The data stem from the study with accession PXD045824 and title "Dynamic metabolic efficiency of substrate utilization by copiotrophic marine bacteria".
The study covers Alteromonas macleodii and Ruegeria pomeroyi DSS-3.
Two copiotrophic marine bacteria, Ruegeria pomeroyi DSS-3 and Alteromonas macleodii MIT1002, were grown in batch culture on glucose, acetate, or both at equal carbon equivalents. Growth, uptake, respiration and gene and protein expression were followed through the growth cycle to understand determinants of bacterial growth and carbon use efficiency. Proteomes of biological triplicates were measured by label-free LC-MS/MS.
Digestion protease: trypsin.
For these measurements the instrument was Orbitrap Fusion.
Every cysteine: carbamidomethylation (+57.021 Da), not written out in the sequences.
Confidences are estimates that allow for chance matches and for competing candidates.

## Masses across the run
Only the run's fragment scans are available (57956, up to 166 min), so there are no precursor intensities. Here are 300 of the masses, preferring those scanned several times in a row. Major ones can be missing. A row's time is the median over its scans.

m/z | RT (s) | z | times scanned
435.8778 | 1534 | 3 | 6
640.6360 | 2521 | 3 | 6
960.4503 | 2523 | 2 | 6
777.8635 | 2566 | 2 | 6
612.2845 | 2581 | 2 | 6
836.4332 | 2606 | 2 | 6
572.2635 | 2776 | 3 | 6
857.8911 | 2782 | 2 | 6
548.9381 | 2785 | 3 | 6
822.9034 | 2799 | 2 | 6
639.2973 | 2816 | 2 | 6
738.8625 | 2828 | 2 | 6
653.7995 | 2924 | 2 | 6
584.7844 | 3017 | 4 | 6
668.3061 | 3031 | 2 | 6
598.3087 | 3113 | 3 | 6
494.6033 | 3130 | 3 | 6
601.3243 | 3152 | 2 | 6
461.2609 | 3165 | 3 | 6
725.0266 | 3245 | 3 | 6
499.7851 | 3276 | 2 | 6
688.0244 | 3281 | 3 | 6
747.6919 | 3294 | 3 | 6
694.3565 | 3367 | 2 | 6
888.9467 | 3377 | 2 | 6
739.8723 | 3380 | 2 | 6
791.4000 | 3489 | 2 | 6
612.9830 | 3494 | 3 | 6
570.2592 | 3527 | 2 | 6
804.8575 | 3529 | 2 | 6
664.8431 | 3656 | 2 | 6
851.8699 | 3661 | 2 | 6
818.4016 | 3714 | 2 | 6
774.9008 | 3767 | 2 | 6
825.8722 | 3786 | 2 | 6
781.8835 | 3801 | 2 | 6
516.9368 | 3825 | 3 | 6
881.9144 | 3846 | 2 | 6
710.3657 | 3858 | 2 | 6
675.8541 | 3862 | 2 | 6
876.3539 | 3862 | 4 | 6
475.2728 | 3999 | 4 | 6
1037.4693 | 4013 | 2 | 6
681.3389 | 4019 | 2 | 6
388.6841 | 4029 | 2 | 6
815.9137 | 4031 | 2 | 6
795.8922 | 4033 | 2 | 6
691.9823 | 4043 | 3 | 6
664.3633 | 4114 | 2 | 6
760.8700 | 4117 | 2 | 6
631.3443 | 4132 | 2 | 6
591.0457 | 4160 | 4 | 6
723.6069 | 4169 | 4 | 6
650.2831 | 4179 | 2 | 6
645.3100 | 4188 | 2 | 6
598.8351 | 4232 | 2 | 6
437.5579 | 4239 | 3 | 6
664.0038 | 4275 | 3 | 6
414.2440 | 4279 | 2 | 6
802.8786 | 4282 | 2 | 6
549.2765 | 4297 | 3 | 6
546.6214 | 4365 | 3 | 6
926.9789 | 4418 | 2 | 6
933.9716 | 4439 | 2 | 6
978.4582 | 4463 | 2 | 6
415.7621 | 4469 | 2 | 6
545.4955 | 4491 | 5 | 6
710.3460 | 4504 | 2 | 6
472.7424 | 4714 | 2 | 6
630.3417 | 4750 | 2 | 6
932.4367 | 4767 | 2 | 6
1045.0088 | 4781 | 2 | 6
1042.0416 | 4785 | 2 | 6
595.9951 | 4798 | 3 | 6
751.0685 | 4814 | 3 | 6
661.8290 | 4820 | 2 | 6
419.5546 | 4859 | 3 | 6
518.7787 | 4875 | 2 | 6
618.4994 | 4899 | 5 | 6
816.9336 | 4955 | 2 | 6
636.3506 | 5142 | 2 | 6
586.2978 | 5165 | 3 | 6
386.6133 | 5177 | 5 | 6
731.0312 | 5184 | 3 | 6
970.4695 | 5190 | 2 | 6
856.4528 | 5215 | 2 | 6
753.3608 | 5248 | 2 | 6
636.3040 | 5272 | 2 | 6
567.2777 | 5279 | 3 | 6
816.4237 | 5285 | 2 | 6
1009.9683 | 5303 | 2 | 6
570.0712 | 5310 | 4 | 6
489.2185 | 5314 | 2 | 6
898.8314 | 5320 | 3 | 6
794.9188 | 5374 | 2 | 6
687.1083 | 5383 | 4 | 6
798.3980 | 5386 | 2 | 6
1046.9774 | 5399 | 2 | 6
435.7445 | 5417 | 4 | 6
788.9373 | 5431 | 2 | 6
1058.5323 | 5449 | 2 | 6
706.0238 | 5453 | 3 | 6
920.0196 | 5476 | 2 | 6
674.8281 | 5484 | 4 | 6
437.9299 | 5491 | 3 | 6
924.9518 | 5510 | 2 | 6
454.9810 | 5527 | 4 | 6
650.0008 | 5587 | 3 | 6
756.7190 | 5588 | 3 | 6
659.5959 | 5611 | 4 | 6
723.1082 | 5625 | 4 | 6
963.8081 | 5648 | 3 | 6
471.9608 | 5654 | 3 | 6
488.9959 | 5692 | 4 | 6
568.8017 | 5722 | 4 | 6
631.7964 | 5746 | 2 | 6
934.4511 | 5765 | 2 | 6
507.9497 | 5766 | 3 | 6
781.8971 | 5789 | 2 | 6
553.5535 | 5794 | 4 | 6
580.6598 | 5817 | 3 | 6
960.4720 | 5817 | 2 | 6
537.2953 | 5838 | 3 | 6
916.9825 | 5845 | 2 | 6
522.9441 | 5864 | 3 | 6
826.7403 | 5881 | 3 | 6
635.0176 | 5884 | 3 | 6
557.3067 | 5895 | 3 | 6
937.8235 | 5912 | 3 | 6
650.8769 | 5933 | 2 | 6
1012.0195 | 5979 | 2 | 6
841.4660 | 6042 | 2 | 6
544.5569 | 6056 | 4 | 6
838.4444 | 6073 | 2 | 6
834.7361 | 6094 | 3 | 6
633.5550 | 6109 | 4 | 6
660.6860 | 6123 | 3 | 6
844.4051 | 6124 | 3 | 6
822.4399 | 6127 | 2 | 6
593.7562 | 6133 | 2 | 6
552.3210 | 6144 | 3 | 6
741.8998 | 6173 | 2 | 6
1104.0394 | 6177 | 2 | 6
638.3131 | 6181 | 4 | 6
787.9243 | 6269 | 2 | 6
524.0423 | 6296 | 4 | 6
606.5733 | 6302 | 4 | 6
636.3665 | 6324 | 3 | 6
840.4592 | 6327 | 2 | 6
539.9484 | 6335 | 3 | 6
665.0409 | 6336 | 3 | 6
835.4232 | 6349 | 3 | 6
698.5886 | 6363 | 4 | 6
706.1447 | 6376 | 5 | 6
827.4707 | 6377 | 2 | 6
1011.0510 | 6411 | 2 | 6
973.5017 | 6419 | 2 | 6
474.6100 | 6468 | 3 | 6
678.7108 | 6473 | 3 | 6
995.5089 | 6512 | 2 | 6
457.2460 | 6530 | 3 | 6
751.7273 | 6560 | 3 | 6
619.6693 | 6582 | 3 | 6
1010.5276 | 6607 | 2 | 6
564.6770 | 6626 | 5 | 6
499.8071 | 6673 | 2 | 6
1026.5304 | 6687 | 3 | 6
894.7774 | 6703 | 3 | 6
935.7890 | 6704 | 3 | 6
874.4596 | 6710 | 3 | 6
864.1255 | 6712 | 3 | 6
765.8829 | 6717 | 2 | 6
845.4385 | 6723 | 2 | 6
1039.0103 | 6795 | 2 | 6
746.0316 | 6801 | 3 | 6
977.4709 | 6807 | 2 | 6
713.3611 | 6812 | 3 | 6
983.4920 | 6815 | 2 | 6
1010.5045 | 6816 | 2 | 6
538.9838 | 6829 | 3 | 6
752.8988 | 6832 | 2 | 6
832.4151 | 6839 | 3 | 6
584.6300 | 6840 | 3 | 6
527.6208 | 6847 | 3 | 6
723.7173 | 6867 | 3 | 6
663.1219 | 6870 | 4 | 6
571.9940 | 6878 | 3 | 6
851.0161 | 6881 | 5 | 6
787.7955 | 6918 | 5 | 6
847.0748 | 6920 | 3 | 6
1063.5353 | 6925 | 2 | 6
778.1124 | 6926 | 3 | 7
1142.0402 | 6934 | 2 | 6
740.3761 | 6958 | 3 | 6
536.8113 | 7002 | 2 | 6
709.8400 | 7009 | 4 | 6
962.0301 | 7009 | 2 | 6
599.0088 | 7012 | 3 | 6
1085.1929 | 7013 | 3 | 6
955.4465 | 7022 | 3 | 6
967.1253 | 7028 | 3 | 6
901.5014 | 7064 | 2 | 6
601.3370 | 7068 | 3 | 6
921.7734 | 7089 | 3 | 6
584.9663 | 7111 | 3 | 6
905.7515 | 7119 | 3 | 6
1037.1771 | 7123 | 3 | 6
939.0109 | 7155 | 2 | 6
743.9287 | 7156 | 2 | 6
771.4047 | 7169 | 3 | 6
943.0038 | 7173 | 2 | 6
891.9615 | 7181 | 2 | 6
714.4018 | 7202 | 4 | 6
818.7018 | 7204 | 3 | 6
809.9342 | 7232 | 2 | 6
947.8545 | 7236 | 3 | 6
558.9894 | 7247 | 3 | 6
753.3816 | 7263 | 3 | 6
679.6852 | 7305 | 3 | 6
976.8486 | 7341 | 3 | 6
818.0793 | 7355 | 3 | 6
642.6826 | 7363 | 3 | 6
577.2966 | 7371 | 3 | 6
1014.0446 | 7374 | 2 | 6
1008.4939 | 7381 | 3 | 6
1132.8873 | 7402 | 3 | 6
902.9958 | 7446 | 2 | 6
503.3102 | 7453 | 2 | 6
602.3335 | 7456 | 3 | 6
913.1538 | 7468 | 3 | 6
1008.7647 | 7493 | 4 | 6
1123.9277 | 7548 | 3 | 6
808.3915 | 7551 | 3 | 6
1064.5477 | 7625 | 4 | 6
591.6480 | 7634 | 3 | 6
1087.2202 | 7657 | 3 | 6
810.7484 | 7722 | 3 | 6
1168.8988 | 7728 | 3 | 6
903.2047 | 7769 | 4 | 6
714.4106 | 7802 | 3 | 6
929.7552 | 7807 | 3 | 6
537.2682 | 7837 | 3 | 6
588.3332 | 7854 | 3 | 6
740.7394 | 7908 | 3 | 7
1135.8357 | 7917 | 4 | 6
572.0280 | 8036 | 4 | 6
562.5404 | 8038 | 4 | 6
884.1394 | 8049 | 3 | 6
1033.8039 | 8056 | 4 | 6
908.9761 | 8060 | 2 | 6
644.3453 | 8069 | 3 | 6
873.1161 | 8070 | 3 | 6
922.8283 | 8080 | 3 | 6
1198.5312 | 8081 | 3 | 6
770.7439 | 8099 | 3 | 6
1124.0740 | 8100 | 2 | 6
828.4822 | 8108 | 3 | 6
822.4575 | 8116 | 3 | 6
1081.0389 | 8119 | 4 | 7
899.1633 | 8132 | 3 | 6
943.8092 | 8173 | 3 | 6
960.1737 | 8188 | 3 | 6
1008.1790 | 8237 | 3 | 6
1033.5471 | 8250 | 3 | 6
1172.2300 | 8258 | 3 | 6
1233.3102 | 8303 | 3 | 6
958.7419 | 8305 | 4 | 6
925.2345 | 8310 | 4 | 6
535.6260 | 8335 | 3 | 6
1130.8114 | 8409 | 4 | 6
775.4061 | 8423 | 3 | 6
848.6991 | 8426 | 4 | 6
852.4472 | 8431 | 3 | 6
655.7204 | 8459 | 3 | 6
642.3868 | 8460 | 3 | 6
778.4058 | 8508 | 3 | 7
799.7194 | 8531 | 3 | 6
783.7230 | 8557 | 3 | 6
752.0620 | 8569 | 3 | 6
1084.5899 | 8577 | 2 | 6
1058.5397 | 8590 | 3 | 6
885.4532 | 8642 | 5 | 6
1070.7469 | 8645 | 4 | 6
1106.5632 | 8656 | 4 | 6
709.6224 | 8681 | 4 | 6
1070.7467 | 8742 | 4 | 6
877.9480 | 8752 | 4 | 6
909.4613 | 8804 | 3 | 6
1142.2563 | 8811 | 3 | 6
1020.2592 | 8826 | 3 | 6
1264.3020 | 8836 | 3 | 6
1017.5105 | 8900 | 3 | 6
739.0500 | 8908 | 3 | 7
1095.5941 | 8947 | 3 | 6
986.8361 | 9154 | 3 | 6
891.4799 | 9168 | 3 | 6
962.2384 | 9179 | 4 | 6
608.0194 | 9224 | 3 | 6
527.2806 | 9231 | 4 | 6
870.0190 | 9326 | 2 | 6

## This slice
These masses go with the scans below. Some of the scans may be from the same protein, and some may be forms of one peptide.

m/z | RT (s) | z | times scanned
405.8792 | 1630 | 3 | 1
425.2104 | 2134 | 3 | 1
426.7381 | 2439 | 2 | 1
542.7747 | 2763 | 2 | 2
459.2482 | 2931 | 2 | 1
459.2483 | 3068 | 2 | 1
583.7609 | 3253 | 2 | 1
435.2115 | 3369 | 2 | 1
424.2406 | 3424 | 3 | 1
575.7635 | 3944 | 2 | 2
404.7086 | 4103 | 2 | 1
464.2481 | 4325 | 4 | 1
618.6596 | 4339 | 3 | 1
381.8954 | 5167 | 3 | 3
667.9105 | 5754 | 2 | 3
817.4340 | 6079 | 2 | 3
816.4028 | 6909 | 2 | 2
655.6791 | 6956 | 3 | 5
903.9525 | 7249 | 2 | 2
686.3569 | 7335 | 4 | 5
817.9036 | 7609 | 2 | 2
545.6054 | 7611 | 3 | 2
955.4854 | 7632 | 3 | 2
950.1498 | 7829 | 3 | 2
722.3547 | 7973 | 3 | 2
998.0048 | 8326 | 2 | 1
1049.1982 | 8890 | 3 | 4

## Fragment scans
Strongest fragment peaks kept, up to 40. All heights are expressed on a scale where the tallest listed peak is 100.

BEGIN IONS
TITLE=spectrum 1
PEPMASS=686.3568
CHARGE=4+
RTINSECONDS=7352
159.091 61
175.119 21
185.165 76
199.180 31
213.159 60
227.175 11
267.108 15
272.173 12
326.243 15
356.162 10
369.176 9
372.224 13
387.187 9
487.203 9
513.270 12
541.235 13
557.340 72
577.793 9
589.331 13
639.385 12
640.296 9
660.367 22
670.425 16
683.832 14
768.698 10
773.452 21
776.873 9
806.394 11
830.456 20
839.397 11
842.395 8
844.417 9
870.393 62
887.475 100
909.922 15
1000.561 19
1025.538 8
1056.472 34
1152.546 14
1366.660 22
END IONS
Best match: IVLIGDTLVHEWPDEHDLATIAER
Assignment confidence: 99%
Protein: NADP-dependent malic enzyme (maeB, Q5LWG9)
Assigned peaks: y1+ = 175.119, y5+ = 589.331, y6+ = 660.367, y7+ = 773.452, y9+ = 1025.538, y9++ = 513.270, y10++ = 577.793, y12+ = 1366.660, y12++ = 683.832, y13++ = 776.873, y15++ = 909.922, y20++ = 1152.546, y20+++ = 768.698, y21+++ = 806.394, b2+ = 213.159, b3+ = 326.243, a2+ = 185.165, int LI-CO = 199.180, int LI = 227.175, int HE = 267.108, int IGDT = 387.187, W immonium = 159.091

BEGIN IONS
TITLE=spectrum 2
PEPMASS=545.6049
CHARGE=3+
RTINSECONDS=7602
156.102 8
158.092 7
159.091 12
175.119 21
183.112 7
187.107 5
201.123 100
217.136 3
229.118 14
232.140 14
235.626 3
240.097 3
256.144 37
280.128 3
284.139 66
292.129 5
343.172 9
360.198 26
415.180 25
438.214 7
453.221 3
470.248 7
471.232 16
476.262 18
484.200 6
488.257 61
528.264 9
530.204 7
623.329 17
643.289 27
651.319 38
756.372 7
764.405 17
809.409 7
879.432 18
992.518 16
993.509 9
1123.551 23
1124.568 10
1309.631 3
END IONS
Best match: DIPWMIDLYQQGR
Assignment confidence: 99%
Protein: Oxidoreductase, zinc-binding dehydrogenase family (SPOA0430, Q5LKF1)
Assigned peaks: y1+ = 175.119, y2+ = 232.140, y3+ = 360.198, y4+ = 488.257, y5+ = 651.319, y6+ = 764.405, y7+ = 879.432, y8+ = 992.518, y9+ = 1123.551, y10+ = 1309.631, b2+ = 229.118, b5+ = 643.289, b6+ = 756.372, y1-NH3+ = 158.092, y3-NH3+ = 343.172, y4-H2O+ = 470.248, y4-NH3+ = 471.232, a2+ = 201.123, int PW-CO = 256.144, int PW = 284.139, int YQ = 292.129, int PWM = 415.180, int IPWM = 528.264, W immonium = 159.091

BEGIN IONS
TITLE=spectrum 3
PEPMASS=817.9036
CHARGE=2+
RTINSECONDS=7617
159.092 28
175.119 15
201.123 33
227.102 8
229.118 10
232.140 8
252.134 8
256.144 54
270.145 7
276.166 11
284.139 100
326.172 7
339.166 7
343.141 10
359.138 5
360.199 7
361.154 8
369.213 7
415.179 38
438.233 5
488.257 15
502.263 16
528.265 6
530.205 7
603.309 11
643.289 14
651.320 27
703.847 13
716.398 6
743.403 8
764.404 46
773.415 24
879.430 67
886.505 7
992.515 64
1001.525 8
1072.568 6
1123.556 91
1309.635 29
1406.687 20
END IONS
The same neutral mass as scan 2, at another charge and at about the same time. Recurring here: scan 2's y3+, y4+, y5+, y6+, y7+, y8+, y9+ and y10+.
Best match: DIPWMIDLYQQGR
Assignment confidence: 99%
Protein: Oxidoreductase, zinc-binding dehydrogenase family (SPOA0430, Q5LKF1)
Assigned peaks: y1+ = 175.119, y2+ = 232.140, y3+ = 360.199, y4+ = 488.257, y5+ = 651.320, y6+ = 764.404, y7+ = 879.430, y8+ = 992.515, y9+ = 1123.556, y10+ = 1309.635, y11+ = 1406.687, y11++ = 703.847, b2+ = 229.118, b3+ = 326.172, b5+ = 643.289, a2+ = 201.123, int PW-CO = 256.144, int PW = 284.139, int PWM = 415.179, int IPWM = 528.265, W immonium = 159.092

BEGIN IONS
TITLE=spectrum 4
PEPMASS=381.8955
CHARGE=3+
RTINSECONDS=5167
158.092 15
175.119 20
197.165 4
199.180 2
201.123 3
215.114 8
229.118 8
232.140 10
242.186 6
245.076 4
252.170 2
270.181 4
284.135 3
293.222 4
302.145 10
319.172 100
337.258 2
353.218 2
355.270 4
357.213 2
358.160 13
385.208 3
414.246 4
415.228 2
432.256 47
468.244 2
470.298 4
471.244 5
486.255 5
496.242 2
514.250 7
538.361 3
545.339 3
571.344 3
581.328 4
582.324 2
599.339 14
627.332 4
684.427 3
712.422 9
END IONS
Best match: LKLDELISGR
Assignment confidence: 99%
Protein: Oxidoreductase, zinc-binding dehydrogenase family (SPOA0430, Q5LKF1)
Assigned peaks: y1+ = 175.119, y2+ = 232.140, y3+ = 319.172, y4+ = 432.256, y5+ = 545.339, b2+ = 242.186, b3+ = 355.270, b4+ = 470.298, b5+ = 599.339, b6+ = 712.422, y1-NH3+ = 158.092, y2-NH3+ = 215.114, y3-NH3+ = 302.145, y4-H2O+ = 414.246, y4-NH3+ = 415.228, b3-H2O+ = 337.258, b5-H2O+ = 581.328, a5+ = 571.344, a6+ = 684.427, int IS = 201.123, int LD = 229.118, int DE = 245.076, int KLD = 357.213, int LDE = 358.160, int LDEL = 471.244, int KLDE = 486.255

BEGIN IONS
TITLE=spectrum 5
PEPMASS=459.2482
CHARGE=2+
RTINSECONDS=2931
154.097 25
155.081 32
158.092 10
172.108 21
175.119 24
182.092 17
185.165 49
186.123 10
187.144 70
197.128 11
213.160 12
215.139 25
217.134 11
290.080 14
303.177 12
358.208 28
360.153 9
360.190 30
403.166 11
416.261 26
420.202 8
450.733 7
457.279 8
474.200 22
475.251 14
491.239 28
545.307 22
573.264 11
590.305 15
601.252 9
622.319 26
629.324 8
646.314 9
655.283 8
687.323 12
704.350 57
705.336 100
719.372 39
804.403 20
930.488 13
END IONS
Best match: IVCELAGR
Assignment confidence: 99%
Protein: Inosine-uridine preferring nucleoside hydrolase (iunH, Q5LQL8)
Assigned peaks: y1+ = 175.119, y3+ = 303.177, y4+ = 416.261, y5+ = 545.307, y6+ = 705.336, y7+ = 804.403, b2+ = 213.160, y1-NH3+ = 158.092, y6-H2O+ = 687.323, a2+ = 185.165, prec-NH3++ = 450.733, int CEL = 403.166, int CELA = 474.200
Another precursor seems to contribute: TLNVAMNR (2+, m/z 459.75): b2+ = 215.139, y3+ = 420.202, y4+ = 491.239, y5+ = 590.305, y6+ = 704.350

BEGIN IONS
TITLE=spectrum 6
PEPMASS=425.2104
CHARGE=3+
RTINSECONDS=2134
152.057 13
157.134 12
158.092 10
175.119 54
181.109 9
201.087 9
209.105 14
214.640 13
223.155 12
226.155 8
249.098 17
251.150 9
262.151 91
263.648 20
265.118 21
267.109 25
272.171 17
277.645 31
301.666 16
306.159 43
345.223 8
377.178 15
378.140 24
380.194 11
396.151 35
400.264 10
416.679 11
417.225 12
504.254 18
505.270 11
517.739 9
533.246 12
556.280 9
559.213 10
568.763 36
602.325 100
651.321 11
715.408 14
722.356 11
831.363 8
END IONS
Best match: YEEHIPKDSR
Assignment confidence: 99%
Protein: Glycosyl transferase family 2 (SPOA0001, Q5LLM1)
Assigned peaks: y1+ = 175.119, y2+ = 262.151, y3+ = 377.178, y4+ = 505.270, y5+ = 602.325, y5++ = 301.666, y6+ = 715.408, b4+ = 559.213, y1-NH3+ = 158.092, a2+ = 265.118, int HI-CO = 223.155, int PK = 226.155, int EH-H2O = 249.098, int HI = 251.150, int EH = 267.109, int EEH-H2O = 378.140, int EHI = 380.194, int EEH = 396.151

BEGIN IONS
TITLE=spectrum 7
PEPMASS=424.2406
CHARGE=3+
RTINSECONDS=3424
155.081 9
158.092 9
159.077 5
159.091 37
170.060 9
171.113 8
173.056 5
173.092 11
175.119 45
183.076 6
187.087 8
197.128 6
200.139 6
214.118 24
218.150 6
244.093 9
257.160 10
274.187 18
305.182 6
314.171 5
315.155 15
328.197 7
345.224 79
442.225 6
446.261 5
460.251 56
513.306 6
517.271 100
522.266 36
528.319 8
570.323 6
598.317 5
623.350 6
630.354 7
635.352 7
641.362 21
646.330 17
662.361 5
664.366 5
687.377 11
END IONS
Best match: AKLEAAGLGDAVR
Assignment confidence: 99%
Protein: NADP-dependent malic enzyme (maeB, Q5LWG9)
Assigned peaks: y1+ = 175.119, y2+ = 274.187, y3+ = 345.224, y4+ = 460.251, y5+ = 517.271, y6+ = 630.354, y7+ = 687.377, b2+ = 200.139, b5+ = 513.306, b7+ = 641.362, y1-NH3+ = 158.092, y2-NH3+ = 257.160, y3-NH3+ = 328.197, b7-H2O+ = 623.350, int GL = 171.113, int GD = 173.056, int GDA = 244.093, int LEA = 314.171

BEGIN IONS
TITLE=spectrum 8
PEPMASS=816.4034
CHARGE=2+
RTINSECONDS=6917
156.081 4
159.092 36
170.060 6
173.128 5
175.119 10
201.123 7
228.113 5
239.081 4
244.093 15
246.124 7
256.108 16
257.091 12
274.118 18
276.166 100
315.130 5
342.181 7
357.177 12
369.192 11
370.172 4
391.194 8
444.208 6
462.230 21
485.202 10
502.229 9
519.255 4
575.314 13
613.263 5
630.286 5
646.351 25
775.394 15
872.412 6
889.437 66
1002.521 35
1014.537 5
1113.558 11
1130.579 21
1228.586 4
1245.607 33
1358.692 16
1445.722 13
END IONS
Best match: WSLDQINEAIADTR
Assignment confidence: 99%
Protein: Oxidoreductase, zinc-binding dehydrogenase family (SPOA0430, Q5LKF1)
Assigned peaks: y1+ = 175.119, y2+ = 276.166, y3+ = 391.194, y4+ = 462.230, y5+ = 575.314, y6+ = 646.351, y7+ = 775.394, y8+ = 889.437, y9+ = 1002.521, y10+ = 1130.579, y11+ = 1245.607, y12+ = 1358.692, y13+ = 1445.722, b2+ = 274.118, b4+ = 502.229, b5+ = 630.286, y8-NH3+ = 872.412, y10-NH3+ = 1113.558, y11-NH3+ = 1228.586, b2-H2O+ = 256.108, b3-H2O+ = 369.192, b5-NH3+ = 613.263, a2+ = 246.124, int SL-CO = 173.128, int SL = 201.123, int DQ = 244.093, int NEA = 315.130, int LDQ = 357.177, int SLDQ = 444.208, W immonium = 159.092

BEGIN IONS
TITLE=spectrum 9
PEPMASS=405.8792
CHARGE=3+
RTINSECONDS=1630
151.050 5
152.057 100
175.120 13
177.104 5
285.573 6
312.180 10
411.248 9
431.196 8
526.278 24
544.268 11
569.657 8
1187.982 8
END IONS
Best match: KGFDNKDVHR
Assignment confidence: 99%
Protein: NADP-dependent malic enzyme (maeB, Q5LWG9)
Assigned peaks: y1+ = 175.120, y2+ = 312.180, y3+ = 411.248, y4+ = 526.278, y9++ = 544.268, b4-NH3+ = 431.196

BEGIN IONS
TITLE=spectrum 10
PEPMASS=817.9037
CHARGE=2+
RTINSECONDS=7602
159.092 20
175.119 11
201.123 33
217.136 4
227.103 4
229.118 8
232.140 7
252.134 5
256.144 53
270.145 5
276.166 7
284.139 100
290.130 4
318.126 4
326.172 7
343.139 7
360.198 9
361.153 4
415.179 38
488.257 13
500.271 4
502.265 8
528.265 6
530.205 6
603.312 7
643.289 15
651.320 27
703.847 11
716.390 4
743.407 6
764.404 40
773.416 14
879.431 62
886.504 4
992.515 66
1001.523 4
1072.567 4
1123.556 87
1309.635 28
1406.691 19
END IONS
Same neutral mass as scan 2, at another charge and at about the same time. Shared peaks include scan 2's y3+, y4+, y5+, y6+, y7+, y8+, y9+ and y10+.
Best match: DIPWMIDLYQQGR
Assignment confidence: 99%
Protein: Oxidoreductase, zinc-binding dehydrogenase family (SPOA0430, Q5LKF1)
Assigned peaks: y1+ = 175.119, y2+ = 232.140, y3+ = 360.198, y4+ = 488.257, y5+ = 651.320, y6+ = 764.404, y7+ = 879.431, y8+ = 992.515, y9+ = 1123.556, y10+ = 1309.635, y11+ = 1406.691, y11++ = 703.847, b2+ = 229.118, b3+ = 326.172, b5+ = 643.289, a2+ = 201.123, int PW-CO = 256.144, int PW = 284.139, int WM-CO = 290.130, int WM = 318.126, int PWM = 415.179, int IPWM = 528.265, W immonium = 159.092

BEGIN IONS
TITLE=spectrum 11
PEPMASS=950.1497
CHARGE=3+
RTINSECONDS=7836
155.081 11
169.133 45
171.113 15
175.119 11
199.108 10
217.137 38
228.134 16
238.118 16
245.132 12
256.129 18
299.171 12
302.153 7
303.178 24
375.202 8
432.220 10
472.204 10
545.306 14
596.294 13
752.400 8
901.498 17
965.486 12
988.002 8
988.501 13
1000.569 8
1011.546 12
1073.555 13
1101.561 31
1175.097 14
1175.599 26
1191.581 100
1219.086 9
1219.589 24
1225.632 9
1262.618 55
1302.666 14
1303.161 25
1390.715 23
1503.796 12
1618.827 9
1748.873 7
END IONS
Best match: LMGPTFGGINLEDIKAPECFIIEQR
Assignment confidence: 98%
Protein: NADP-dependent malic enzyme (maeB, Q5LWG9)
Assigned peaks: y1+ = 175.119, y2+ = 303.178, y3+ = 432.220, y4+ = 545.306, y7+ = 965.486, y9+ = 1191.581, y9++ = 596.294, y10+ = 1262.618, y11+ = 1390.715, y12+ = 1503.796, y12++ = 752.400, y13+ = 1618.827, y16++ = 988.002, y20++ = 1175.097, y21++ = 1225.632, y23++ = 1302.666, b2+ = 245.132, b3+ = 302.153, b10+ = 988.501, a2+ = 217.137, int GP = 155.081, int GI = 171.113, int PT = 199.108, int IN = 228.134, int GPT-H2O = 238.118, int GPT = 256.129, int FGGI = 375.202, int NLED = 472.204, y20++ iso1 = 1175.599, y23++ iso1 = 1303.161

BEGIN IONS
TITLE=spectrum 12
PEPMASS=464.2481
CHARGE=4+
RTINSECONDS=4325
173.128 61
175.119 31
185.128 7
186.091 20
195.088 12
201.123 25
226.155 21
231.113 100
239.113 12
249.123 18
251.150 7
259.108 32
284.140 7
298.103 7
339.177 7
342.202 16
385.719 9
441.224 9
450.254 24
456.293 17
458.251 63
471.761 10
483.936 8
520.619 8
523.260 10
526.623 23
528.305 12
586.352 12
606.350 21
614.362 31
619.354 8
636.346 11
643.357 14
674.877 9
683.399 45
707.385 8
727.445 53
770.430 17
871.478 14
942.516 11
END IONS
Best match: EFGATHGVLATSPKPWR
Assignment confidence: 99%
Protein: Oxidoreductase, zinc-binding dehydrogenase family (SPOA0430, Q5LKF1)
Assigned peaks: y1+ = 175.119, y3+ = 458.251, y4+ = 586.352, y5+ = 683.399, y5++ = 342.202, y6+ = 770.430, y6++ = 385.719, y7+ = 871.478, y8+ = 942.516, y8++ = 471.761, y9++ = 528.305, y11++ = 606.350, y12++ = 674.877, y12+++ = 450.254, y13+++ = 483.936, y15+++ = 526.623, y3-NH3+ = 441.224, b2-H2O+ = 259.108, a2+ = 249.123, int LA = 185.128, int HG = 195.088, int PK = 226.155, int TH = 239.113, int PW = 284.140

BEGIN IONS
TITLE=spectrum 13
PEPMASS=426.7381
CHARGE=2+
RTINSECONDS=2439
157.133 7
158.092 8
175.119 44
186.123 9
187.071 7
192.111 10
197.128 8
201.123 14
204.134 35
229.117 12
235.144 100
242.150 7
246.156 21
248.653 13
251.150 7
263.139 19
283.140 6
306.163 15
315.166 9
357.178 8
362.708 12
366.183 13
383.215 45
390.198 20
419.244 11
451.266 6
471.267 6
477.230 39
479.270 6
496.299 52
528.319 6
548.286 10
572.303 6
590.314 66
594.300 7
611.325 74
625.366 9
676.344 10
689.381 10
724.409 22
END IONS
Best match: GALDIHAR
Assignment confidence: 99%
Protein: NADP-dependent malic enzyme (maeB, Q5LWG9)
Assigned peaks: y1+ = 175.119, y2+ = 246.156, y3+ = 383.215, y4+ = 496.299, y4++ = 248.653, y5+ = 611.325, y5++ = 306.163, y6+ = 724.409, y6++ = 362.708, b3+ = 242.150, b4+ = 357.178, y1-NH3+ = 158.092, y4-NH3+ = 479.270, y5-NH3+ = 594.300, int LD-CO = 201.123, int LD = 229.117, int IH = 251.150
Another precursor seems to contribute: YVLSGEGK (2+, m/z 426.73): y2+ = 204.134, b2+ = 263.139, y4+ = 390.198, y5+ = 477.230, y6+ = 590.314, y7+ = 689.381

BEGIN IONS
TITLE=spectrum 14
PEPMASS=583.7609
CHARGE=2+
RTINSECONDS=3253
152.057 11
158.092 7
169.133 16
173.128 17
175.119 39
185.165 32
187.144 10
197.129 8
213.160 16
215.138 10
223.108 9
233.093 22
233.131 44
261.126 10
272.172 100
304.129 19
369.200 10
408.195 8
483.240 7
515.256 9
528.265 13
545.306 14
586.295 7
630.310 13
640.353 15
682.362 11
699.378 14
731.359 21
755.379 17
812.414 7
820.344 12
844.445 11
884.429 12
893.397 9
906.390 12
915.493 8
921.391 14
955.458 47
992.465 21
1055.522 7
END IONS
Best match: M(+15.99)IFAEGDDPR
Assignment confidence: 90%
Protein: NADP-dependent malic enzyme (maeB, Q5LWG9)
Assigned peaks: y1+ = 175.119, y2+ = 272.172, y8+ = 906.390, b2+ = 261.126, b3+ = 408.195, y1-NH3+ = 158.092, b2-CH4SO+ = 197.129, a2+ = 233.131

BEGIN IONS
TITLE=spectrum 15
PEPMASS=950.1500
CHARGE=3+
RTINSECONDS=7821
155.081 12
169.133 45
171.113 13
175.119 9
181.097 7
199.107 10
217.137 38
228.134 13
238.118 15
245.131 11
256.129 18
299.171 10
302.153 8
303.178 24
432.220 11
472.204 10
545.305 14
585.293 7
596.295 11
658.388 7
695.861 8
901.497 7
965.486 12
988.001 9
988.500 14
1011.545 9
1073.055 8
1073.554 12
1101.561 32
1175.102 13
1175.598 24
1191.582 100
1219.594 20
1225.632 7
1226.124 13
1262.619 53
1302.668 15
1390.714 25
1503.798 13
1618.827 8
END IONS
The same precursor as scan 11 and at about the same time. The peaks in common include scan 11's y10+, y11+, y12+, y13+, y16++, y20++, y21++ and y23++.
Best match: LMGPTFGGINLEDIKAPECFIIEQR
Assignment confidence: 98%
Protein: NADP-dependent malic enzyme (maeB, Q5LWG9)
Assigned peaks: y1+ = 175.119, y2+ = 303.178, y3+ = 432.220, y4+ = 545.305, y5+ = 658.388, y7+ = 965.486, y9+ = 1191.582, y9++ = 596.295, y10+ = 1262.619, y11+ = 1390.714, y11++ = 695.861, y12+ = 1503.798, y13+ = 1618.827, y16++ = 988.001, y18++ = 1073.055, y20++ = 1175.102, y21++ = 1225.632, y23++ = 1302.668, b2+ = 245.131, b3+ = 302.153, b10+ = 988.500, a2+ = 217.137, int GP = 155.081, int GI = 171.113, int PT-H2O = 181.097, int PT = 199.107, int IN = 228.134, int GPT-H2O = 238.118, int GPT = 256.129, int NLED = 472.204, y18++ iso1 = 1073.554, y20++ iso1 = 1175.598, y21++ iso1 = 1226.124

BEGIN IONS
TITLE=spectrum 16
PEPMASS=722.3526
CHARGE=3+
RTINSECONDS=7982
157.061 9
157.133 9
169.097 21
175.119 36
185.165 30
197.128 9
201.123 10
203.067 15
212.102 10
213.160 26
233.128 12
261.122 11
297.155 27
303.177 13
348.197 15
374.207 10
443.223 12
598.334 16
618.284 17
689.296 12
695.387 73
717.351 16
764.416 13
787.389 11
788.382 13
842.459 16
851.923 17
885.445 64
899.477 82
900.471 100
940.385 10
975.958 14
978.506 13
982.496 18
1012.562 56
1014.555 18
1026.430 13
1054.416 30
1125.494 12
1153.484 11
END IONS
Best match: unknown

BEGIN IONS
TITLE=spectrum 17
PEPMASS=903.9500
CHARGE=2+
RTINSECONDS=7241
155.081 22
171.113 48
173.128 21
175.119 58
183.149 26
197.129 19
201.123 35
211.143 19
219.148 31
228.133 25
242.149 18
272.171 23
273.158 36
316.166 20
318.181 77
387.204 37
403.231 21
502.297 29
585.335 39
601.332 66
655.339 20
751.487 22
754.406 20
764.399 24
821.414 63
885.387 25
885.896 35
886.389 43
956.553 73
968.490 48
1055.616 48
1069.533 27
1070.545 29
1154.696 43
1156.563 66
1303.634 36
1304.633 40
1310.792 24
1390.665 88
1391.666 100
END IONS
Best match: VAFVSFSTFGYPISER
Assignment confidence: 90%
Protein: NADP-dependent malic enzyme (maeB, Q5LWG9)
Assigned peaks: y1+ = 175.119, y5+ = 601.332, y6+ = 764.399, y7+ = 821.414, y8+ = 968.490, y9+ = 1069.533, y10+ = 1156.563, y12+ = 1390.665, b2+ = 171.113, b3+ = 318.181, b12+ = 1303.634, y9+ iso1 = 1070.545, b12+ iso1 = 1304.633, y12+ iso1 = 1391.666

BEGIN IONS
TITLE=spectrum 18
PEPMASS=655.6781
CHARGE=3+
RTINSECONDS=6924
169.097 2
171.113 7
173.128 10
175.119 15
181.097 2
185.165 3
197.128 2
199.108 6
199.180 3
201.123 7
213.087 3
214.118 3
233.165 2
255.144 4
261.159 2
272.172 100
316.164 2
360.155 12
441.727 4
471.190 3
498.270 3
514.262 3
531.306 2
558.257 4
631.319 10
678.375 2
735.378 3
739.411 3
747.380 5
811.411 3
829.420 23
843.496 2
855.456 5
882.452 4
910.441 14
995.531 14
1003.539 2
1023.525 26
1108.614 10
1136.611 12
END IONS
Best match: SLAFGRDYIIPTPFDPR
Assignment confidence: 99%
Protein: NADP-dependent malic enzyme (maeB, Q5LWG9)
Assigned peaks: y1+ = 175.119, y2+ = 272.172, y5+ = 631.319, y5++ = 316.164, y7+ = 829.420, b2+ = 201.123, b7+ = 747.380, b8+ = 910.441, b9+ = 1023.525, b10+ = 1136.611, y2-NH3+ = 255.144, y7-H2O+ = 811.411, a2+ = 173.128, a8+ = 882.452, a9+ = 995.531, a10+ = 1108.614, int PT-CO = 171.113, int PT-H2O = 181.097, int PT = 199.108, int DP = 213.087, int PFD = 360.155, int PTPFD = 558.257

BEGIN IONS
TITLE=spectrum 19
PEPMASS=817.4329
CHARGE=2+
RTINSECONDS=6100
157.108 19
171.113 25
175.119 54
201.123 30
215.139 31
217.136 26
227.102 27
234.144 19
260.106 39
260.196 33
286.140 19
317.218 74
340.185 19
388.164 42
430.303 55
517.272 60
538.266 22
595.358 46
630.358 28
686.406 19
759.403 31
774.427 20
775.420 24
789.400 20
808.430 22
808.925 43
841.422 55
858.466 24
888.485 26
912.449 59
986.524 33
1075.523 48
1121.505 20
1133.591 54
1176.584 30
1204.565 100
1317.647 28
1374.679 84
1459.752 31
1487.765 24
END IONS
Best match: RPIIDMDAYELGLK
Assignment confidence: 99%
Protein: NADP-dependent malic enzyme (maeB, Q5LWG9)
Assigned peaks: y2+ = 260.196, y3+ = 317.218, y4+ = 430.303, b5+ = 595.358, b7+ = 841.422, b8+ = 912.449, b9+ = 1075.523, b9++ = 538.266, b10+ = 1204.565, b11+ = 1317.647, b12+ = 1374.679, b13+ = 1487.765, y13-H2O+ = 1459.752, prec-H2O++ = 808.430, prec-NH3++ = 808.925, int LG = 171.113
Another precursor seems to contribute: MQQLFQVEIPSASR (2+, m/z 817.42): y1+ = 175.119, b2+ = 260.106, b3+ = 388.164, y5+ = 517.272, y6+ = 630.358, y7+ = 759.403, y8+ = 858.466, y9+ = 986.524, y10+ = 1133.591

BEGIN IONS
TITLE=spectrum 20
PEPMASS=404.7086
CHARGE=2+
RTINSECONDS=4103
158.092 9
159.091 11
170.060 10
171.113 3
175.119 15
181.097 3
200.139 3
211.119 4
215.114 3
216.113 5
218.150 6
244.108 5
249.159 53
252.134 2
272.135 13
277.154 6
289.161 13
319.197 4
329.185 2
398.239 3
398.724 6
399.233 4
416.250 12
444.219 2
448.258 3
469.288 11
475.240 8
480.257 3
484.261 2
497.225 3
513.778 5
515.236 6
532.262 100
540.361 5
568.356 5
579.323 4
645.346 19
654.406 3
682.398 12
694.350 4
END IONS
Best match: YLGWGGR
Assignment confidence: 99%
Protein: Oxidoreductase, zinc-binding dehydrogenase family (SPOA0430, Q5LKF1)
Assigned peaks: y1+ = 175.119, y3+ = 289.161, y4+ = 475.240, y5+ = 532.262, y6+ = 645.346, b2+ = 277.154, y1-NH3+ = 158.092, y2-NH3+ = 215.114, y3-NH3+ = 272.135, y5-NH3+ = 515.236, a2+ = 249.159, int LG = 171.113, int GW-CO = 216.113, int GW = 244.108, W immonium = 159.091
Another precursor seems to contribute: ARIAGVNIPTAK (3+, m/z 404.25): y2+ = 218.150, y3+ = 319.197, y4+ = 416.250, b5+ = 469.288, b6+ = 568.356, b7+ = 682.398

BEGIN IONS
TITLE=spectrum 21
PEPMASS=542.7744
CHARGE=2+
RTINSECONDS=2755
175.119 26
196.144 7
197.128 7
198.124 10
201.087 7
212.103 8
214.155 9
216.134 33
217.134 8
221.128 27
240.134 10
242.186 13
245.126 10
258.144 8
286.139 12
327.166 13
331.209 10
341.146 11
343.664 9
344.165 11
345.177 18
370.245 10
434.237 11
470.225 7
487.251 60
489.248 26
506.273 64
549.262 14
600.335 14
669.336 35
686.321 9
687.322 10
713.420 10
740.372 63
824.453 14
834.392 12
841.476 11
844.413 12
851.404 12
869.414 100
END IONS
Best match: SKEAYPFSR
Assignment confidence: 99%
Protein: NADP-dependent malic enzyme (maeB, Q5LWG9)
Assigned peaks: y1+ = 175.119, y4+ = 506.273, y5+ = 669.336, y6+ = 740.372, y7+ = 869.414, b2+ = 216.134, b3+ = 345.177, y2-NH3+ = 245.126, y4-NH3+ = 489.248, y7-H2O+ = 851.404, b2-H2O+ = 198.124, b3-H2O+ = 327.166, int EA = 201.087, int KE-H2O = 240.134, int KE = 258.144
Another precursor seems to contribute: LKQILPNEK (2+, m/z 541.83): b2+ = 242.186, b3+ = 370.245, y4+ = 487.251, y5+ = 600.335, y6+ = 713.420, y7+ = 841.476

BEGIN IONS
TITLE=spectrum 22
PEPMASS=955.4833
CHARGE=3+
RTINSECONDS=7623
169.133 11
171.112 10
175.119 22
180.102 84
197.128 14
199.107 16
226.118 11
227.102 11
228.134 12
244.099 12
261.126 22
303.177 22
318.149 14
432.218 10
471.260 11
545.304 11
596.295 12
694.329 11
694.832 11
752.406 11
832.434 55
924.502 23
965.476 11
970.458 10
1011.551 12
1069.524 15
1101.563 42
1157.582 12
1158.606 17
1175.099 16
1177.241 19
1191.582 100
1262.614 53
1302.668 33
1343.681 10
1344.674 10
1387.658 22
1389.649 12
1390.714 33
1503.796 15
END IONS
Relative to scan 15, this peptide measures about 16.00 Da heavier. Shared peaks include that scan's y4+, y9+, y9++, y10+, y11+, y12+, y20++ and y23++. Shifted by that mass: scan 15's b2+ to 261.126, b3+ to 318.149.
Best match: LM(+15.99)GPTFGGINLEDIKAPECFIIEQR
Assignment confidence: 99%
Protein: NADP-dependent malic enzyme (maeB, Q5LWG9)
Assigned peaks: y1+ = 175.119, y2+ = 303.177, y3+ = 432.218, y4+ = 545.304, y9+ = 1191.582, y9++ = 596.295, y10+ = 1262.614, y11+ = 1390.714, y12+ = 1503.796, y12++ = 752.406, y19++ = 1101.563, y20++ = 1175.099, y23++ = 1302.668, b2+ = 261.126, b3+ = 318.149, b2-CH4SO+ = 197.128, int GI = 171.112, int PT = 199.107, int PE = 227.102, int IN = 228.134

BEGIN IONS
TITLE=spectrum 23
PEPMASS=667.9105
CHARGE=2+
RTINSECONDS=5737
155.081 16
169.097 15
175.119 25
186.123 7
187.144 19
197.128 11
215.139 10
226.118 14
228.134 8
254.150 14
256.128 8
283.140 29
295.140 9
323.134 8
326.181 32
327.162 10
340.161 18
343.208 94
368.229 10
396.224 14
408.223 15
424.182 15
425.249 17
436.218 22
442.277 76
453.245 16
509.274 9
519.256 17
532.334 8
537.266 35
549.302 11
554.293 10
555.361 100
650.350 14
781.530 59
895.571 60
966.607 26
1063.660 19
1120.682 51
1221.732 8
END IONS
Best match: LTGPANILIVPAR
Assignment confidence: 99%
Protein: NADP-dependent malic enzyme (maeB, Q5LWG9)
Assigned peaks: y1+ = 175.119, y3+ = 343.208, y4+ = 442.277, y5+ = 555.361, y7+ = 781.530, y8+ = 895.571, y9+ = 966.607, y10+ = 1063.660, y10++ = 532.334, y11+ = 1120.682, y12+ = 1221.732, b2+ = 215.139, b6+ = 554.293, y3-NH3+ = 326.181, y4-NH3+ = 425.249, b2-H2O+ = 197.128, b3-H2O+ = 254.150, b6-NH3+ = 537.266, b7-NH3+ = 650.350, a2+ = 187.144, int GP = 155.081, int PA = 169.097, int GPA = 226.118, int NI = 228.134, int TGP = 256.128, int PAN = 283.140, int GPAN = 340.161, int PANI = 396.224

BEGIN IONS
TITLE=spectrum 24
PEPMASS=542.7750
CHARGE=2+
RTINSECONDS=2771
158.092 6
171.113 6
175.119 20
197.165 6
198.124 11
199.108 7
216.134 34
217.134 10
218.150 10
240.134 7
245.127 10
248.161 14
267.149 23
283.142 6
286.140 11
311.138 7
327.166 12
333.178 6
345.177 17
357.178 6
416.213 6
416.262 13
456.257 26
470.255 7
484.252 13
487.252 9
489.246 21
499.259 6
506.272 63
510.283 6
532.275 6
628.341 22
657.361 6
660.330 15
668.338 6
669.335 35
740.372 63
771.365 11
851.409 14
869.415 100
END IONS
Same precursor as scan 21 and at about the same time. The peaks in common include that scan's b2+, b3+, y1+, y4+, y5+, y6+ and y7+.
Best match: SKEAYPFSR
Assignment confidence: 99%
Protein: NADP-dependent malic enzyme (maeB, Q5LWG9)
Assigned peaks: y1+ = 175.119, y4+ = 506.272, y5+ = 669.335, y6+ = 740.372, y7+ = 869.415, y8++ = 499.259, b2+ = 216.134, b3+ = 345.177, b4+ = 416.213, y1-NH3+ = 158.092, y2-NH3+ = 245.127, y4-NH3+ = 489.246, y7-H2O+ = 851.409, b2-H2O+ = 198.124, b2-NH3+ = 199.108, b3-H2O+ = 327.166

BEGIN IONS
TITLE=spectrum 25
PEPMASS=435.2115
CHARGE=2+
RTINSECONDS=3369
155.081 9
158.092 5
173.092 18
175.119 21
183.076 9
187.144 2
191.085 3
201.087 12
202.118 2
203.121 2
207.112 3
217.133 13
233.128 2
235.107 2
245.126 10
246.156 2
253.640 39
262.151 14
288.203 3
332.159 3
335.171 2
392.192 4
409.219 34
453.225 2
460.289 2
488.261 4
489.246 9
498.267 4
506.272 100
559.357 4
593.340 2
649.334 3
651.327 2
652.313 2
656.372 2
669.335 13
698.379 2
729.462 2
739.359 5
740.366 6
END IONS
Compared with scan 21, the neutral mass is about 215.13 Da lighter. Shared peaks include that scan's y1+, y4+, y5+ and y6+.
Best match: EAYPFSR
Assignment confidence: 99%
Protein: NADP-dependent malic enzyme (maeB, Q5LWG9)
Assigned peaks: y1+ = 175.119, y2+ = 262.151, y3+ = 409.219, y4+ = 506.272, y4++ = 253.640, y5+ = 669.335, y5++ = 335.171, y6+ = 740.366, b2+ = 201.087, y1-NH3+ = 158.092, y2-NH3+ = 245.126, y3-NH3+ = 392.192, y4-H2O+ = 488.261, y4-NH3+ = 489.246, y5-H2O+ = 651.327, y5-NH3+ = 652.313, b2-H2O+ = 183.076, a2+ = 173.092, int AY-CO = 207.112, int AY = 235.107, int AYP = 332.159

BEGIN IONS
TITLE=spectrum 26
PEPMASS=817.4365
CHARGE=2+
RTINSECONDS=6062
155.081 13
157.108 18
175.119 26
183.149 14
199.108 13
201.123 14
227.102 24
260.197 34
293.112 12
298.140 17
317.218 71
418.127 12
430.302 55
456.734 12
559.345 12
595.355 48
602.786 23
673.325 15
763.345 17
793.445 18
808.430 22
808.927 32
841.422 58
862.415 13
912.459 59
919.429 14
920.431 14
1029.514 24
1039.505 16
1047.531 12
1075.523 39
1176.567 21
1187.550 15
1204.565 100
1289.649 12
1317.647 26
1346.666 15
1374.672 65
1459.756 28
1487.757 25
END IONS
Same precursor as scan 19. Shared peaks include scan 19's b9+, b10+, b11+, b12+, b13+, y2+, y3+ and y4+.
Best match: RPIIDMDAYELGLK
Assignment confidence: 99%
Protein: NADP-dependent malic enzyme (maeB, Q5LWG9)
Assigned peaks: y2+ = 260.197, y3+ = 317.218, y4+ = 430.302, y5+ = 559.345, y7+ = 793.445, y9+ = 1039.505, b5+ = 595.355, b7+ = 841.422, b8+ = 912.459, b8++ = 456.734, b9+ = 1075.523, b10+ = 1204.565, b10++ = 602.786, b11+ = 1317.647, b12+ = 1374.672, b13+ = 1487.757, y13-H2O+ = 1459.756, a9+ = 1047.531, a10+ = 1176.567, a11+ = 1289.649, prec-H2O++ = 808.430, prec-NH3++ = 808.927, int YE = 293.112
Another precursor seems to contribute: AHGNGPASAVGPEPEAAPIEAM(+15.99)GLGWLSTHGSGK (4+, m/z 818.15): y7+ = 673.325, b9+ = 763.345, b10+ = 862.415, y10+ = 1029.514

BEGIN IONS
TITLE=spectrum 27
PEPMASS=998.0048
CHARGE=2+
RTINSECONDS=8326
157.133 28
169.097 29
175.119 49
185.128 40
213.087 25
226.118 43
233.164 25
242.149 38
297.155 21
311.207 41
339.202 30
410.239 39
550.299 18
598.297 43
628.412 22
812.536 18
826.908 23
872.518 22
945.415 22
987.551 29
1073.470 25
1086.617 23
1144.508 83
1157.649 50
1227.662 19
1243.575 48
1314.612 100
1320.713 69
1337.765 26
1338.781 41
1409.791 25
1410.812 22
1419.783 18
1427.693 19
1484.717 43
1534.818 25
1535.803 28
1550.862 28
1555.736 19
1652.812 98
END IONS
Best match: ALGTPAGIAVAQMTDFFER
Assignment confidence: 99%
Protein: Inosine-uridine preferring nucleoside hydrolase (iunH, Q5LQL8)
Assigned peaks: y1+ = 175.119, y4+ = 598.297, y7+ = 945.415, y8+ = 1073.470, y9+ = 1144.508, y10+ = 1243.575, y11+ = 1314.612, y12+ = 1427.693, y13+ = 1484.717, y15+ = 1652.812, y15++ = 826.908, b2+ = 185.128, b3+ = 242.149, b7-H2O+ = 550.299, a2+ = 157.133, int PA = 169.097, int PAG = 226.118, int PAGI = 339.202, int PAGIA = 410.239
Another precursor seems to contribute: VGCAADVYAVDALVTAIER (2+, m/z 997.00): y8+ = 872.518, y9+ = 987.551, y10+ = 1086.617, y11+ = 1157.649, y12+ = 1320.713, y13+ = 1419.783, y14+ = 1534.818

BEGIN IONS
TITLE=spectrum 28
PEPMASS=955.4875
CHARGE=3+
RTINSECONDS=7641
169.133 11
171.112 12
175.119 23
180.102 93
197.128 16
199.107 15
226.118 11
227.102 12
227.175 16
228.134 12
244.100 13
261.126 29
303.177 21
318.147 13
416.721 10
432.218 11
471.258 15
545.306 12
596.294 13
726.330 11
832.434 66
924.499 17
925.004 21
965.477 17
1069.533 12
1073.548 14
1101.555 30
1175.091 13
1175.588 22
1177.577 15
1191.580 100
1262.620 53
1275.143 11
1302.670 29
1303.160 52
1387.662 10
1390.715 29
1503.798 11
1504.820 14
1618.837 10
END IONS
The same precursor as scan 22 and at about the same time. Shared peaks include scan 22's y9+, y9++, y10+, y11+, y12+, y19++, y20++ and y23++.
Best match: LM(+15.99)GPTFGGINLEDIKAPECFIIEQR
Assignment confidence: 90%
Protein: NADP-dependent malic enzyme (maeB, Q5LWG9)
Assigned peaks: y1+ = 175.119, y2+ = 303.177, y3+ = 432.218, y4+ = 545.306, y7+ = 965.477, y9+ = 1191.580, y9++ = 596.294, y10+ = 1262.620, y11+ = 1390.715, y12+ = 1503.798, y13+ = 1618.837, y19++ = 1101.555, y20++ = 1175.091, y23++ = 1302.670, b2+ = 261.126, b3+ = 318.147, b2-CH4SO+ = 197.128, int GI = 171.112, int PT = 199.107, int PE = 227.102, int II = 227.175, int IN = 228.134, y20++ iso1 = 1175.588

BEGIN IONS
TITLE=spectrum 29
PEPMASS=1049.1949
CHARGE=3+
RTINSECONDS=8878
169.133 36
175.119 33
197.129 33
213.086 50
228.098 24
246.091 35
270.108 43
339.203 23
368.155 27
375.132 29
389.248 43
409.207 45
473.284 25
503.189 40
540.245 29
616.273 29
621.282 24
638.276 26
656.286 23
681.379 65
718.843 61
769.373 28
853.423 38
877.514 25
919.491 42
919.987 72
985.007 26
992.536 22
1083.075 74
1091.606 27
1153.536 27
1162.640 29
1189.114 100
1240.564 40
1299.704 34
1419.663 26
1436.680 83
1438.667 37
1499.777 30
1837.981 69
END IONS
Best match: TGLDGPDLPDPVMPLQEAHAVDFIIDTLR
Assignment confidence: 90%
Protein: Inosine-uridine preferring nucleoside hydrolase (iunH, Q5LQL8)
Assigned peaks: y1+ = 175.119, y3+ = 389.248, y7+ = 877.514, y8+ = 992.536, y9+ = 1091.606, y10+ = 1162.640, y11+ = 1299.704, y13+ = 1499.777, y16+ = 1837.981, y16++ = 919.491, y17++ = 985.007, y19++ = 1083.075, y21++ = 1189.114, b7+ = 656.286, b8+ = 769.373, b7-H2O+ = 638.276, int PV-CO = 169.133, int PV = 197.129, int PD = 213.086, int DGP = 270.108, int PLQ = 339.203, int PDPV = 409.207, int PDPVM = 540.245, y16++ iso1 = 919.987

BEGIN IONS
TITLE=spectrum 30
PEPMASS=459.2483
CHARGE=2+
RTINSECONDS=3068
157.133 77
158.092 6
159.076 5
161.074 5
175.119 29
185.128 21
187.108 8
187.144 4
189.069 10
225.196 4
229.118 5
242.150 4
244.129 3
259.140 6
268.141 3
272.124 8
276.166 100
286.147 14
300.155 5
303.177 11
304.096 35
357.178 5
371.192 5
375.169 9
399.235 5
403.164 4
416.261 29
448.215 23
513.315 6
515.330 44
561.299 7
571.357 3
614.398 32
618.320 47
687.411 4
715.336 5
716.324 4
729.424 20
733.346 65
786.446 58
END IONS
Best match: MGDVVIQR
Assignment confidence: 99%
Protein: Oxidoreductase, zinc-binding dehydrogenase family (SPOA0430, Q5LKF1)
Assigned peaks: y1+ = 175.119, y2+ = 303.177, y3+ = 416.261, y4+ = 515.330, y5+ = 614.398, y6+ = 729.424, y7+ = 786.446, b2+ = 189.069, b3+ = 304.096, b4+ = 403.164, y1-NH3+ = 158.092, y2-NH3+ = 286.147, y3-NH3+ = 399.235, a2+ = 161.074, a4+ = 375.169, int IQ = 242.150, int GDV = 272.124, int GDVV = 371.192
Another precursor seems to contribute: ALDGLGDTR (2+, m/z 459.24): b2+ = 185.128, y2+ = 276.166, b3+ = 300.155, b4+ = 357.178, y4+ = 448.215, y5+ = 561.299, y6+ = 618.320, y7+ = 733.346

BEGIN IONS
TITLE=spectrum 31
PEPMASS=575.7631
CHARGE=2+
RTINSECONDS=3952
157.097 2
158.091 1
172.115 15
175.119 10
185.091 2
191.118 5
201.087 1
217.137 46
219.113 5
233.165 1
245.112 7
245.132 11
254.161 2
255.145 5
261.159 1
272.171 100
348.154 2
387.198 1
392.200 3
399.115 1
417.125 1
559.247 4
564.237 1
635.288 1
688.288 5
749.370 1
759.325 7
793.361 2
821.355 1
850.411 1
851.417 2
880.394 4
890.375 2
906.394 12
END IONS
Compared with scan 14, the neutral mass is about 16.00 Da lighter. Recurring here: scan 14's y1+, y2+ and y8+. Moved by the same mass: that scan's b2+ to 245.132, b3+ to 392.200.
Best match: MIFAEGDDPR
Assignment confidence: 99%
Protein: NADP-dependent malic enzyme (maeB, Q5LWG9)
Assigned peaks: y1+ = 175.119, y2+ = 272.171, y3+ = 387.198, y5+ = 559.247, y6+ = 688.288, y7+ = 759.325, y8+ = 906.394, b2+ = 245.132, b3+ = 392.200, y1-NH3+ = 158.091, y2-H2O+ = 254.161, y2-NH3+ = 255.145, a2+ = 217.137, int FA-CO = 191.118, int AE = 201.087, int FA = 219.113, int IF-CO = 233.165, int IF = 261.159, int FAE = 348.154, int EGDD = 417.125

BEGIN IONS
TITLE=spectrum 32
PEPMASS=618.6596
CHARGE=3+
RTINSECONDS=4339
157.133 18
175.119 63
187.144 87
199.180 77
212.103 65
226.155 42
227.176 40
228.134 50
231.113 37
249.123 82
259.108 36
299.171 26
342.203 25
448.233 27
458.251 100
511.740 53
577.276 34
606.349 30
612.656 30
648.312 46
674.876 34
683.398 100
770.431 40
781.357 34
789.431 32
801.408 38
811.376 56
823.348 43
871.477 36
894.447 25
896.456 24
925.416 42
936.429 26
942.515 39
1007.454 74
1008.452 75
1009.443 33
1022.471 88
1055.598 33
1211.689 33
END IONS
The same neutral mass as scan 12, at another charge and at about the same time. Recurring here: that scan's y3+, y5+, y5++, y6+, y7+, y8+, y11++ and y12++.
Best match: EFGATHGVLATSPKPWR
Assignment confidence: 99%
Protein: Oxidoreductase, zinc-binding dehydrogenase family (SPOA0430, Q5LKF1)
Assigned peaks: y1+ = 175.119, y3+ = 458.251, y5+ = 683.398, y5++ = 342.203, y6+ = 770.431, y7+ = 871.477, y8+ = 942.515, y9+ = 1055.598, y11+ = 1211.689, y11++ = 606.349, y12++ = 674.876, y15++ = 789.431, b2-H2O+ = 259.108, b8-H2O+ = 781.357, b9-H2O+ = 894.447, a2+ = 249.123, prec-H2O+++ = 612.656, int PK = 226.155
Another precursor seems to contribute: TIPNYAEMAAR (2+, m/z 618.80): y4+ = 448.233, y5+ = 577.276, y6+ = 648.312, y7+ = 811.376, y8+ = 925.416, y9+ = 1022.471

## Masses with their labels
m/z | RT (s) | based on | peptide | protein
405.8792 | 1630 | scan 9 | KGFDNKDVHR | maeB
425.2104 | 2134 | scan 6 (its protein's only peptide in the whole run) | YEEHIPKDSR | Glycosyl transferase family 2 (Q5LLM1) (rests on one peptide)
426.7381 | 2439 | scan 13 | GALDIHAR | maeB
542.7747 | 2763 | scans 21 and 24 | SKEAYPFSR | maeB
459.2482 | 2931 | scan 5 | IVCELAGR | iunH
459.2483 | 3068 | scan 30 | MGDVVIQR | Oxidoreductase, zinc-binding dehydrogenase family (Q5LKF1)
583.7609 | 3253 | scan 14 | M(+15.99)IFAEGDDPR | maeB
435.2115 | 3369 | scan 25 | EAYPFSR | maeB
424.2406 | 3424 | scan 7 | AKLEAAGLGDAVR | maeB
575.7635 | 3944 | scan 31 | MIFAEGDDPR | maeB
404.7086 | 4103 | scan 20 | YLGWGGR | Oxidoreductase, zinc-binding dehydrogenase family (Q5LKF1)
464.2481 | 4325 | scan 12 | EFGATHGVLATSPKPWR | Oxidoreductase, zinc-binding dehydrogenase family (Q5LKF1)
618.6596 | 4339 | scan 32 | EFGATHGVLATSPKPWR | Oxidoreductase, zinc-binding dehydrogenase family (Q5LKF1)
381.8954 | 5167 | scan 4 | LKLDELISGR | Oxidoreductase, zinc-binding dehydrogenase family (Q5LKF1)
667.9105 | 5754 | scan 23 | LTGPANILIVPAR | maeB
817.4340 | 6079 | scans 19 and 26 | RPIIDMDAYELGLK | maeB
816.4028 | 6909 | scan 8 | WSLDQINEAIADTR | Oxidoreductase, zinc-binding dehydrogenase family (Q5LKF1)
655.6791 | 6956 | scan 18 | SLAFGRDYIIPTPFDPR | maeB
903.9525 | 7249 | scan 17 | VAFVSFSTFGYPISER | maeB
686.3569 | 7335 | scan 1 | IVLIGDTLVHEWPDEHDLATIAER | maeB
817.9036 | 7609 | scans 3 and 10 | DIPWMIDLYQQGR | Oxidoreductase, zinc-binding dehydrogenase family (Q5LKF1)
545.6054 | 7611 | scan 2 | DIPWMIDLYQQGR | Oxidoreductase, zinc-binding dehydrogenase family (Q5LKF1)
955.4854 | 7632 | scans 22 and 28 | LM(+15.99)GPTFGGINLEDIKAPECFIIEQR | maeB
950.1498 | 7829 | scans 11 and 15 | LMGPTFGGINLEDIKAPECFIIEQR | maeB
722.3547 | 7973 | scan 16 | unlabelled | -
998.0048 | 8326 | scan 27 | ALGTPAGIAVAQMTDFFER | iunH
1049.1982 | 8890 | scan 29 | TGLDGPDLPDPVMPLQEAHAVDFIIDTLR | iunH

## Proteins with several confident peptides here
- Scans 1, 7, 9, 11, 13, 14, 15, 17, 18, 19, 21, 22, 23, 24, 25, 26, 28 and 31: 12 peptides of NADP-dependent malic enzyme (maeB, Q5LWG9). These scans cover residues 127-151, 331-338, 371-387, 408-421, 445-454, 481-493, 520-529, 590-613, 627-642 and 676-697 of its 751 residues.
- Scans 2, 3, 4, 8, 10, 12, 20, 30 and 32: 6 peptides of Oxidoreductase, zinc-binding dehydrogenase family (SPOA0430, Q5LKF1). These scans cover residues 223-239, 269-275 and 307-351 of its 364 residues.
- Scans 5, 27 and 29: 3 peptides of Inosine-uridine preferring nucleoside hydrolase (iunH, Q5LQL8). These scans cover residues 53-60, 87-115 and 211-229 of its 313 residues.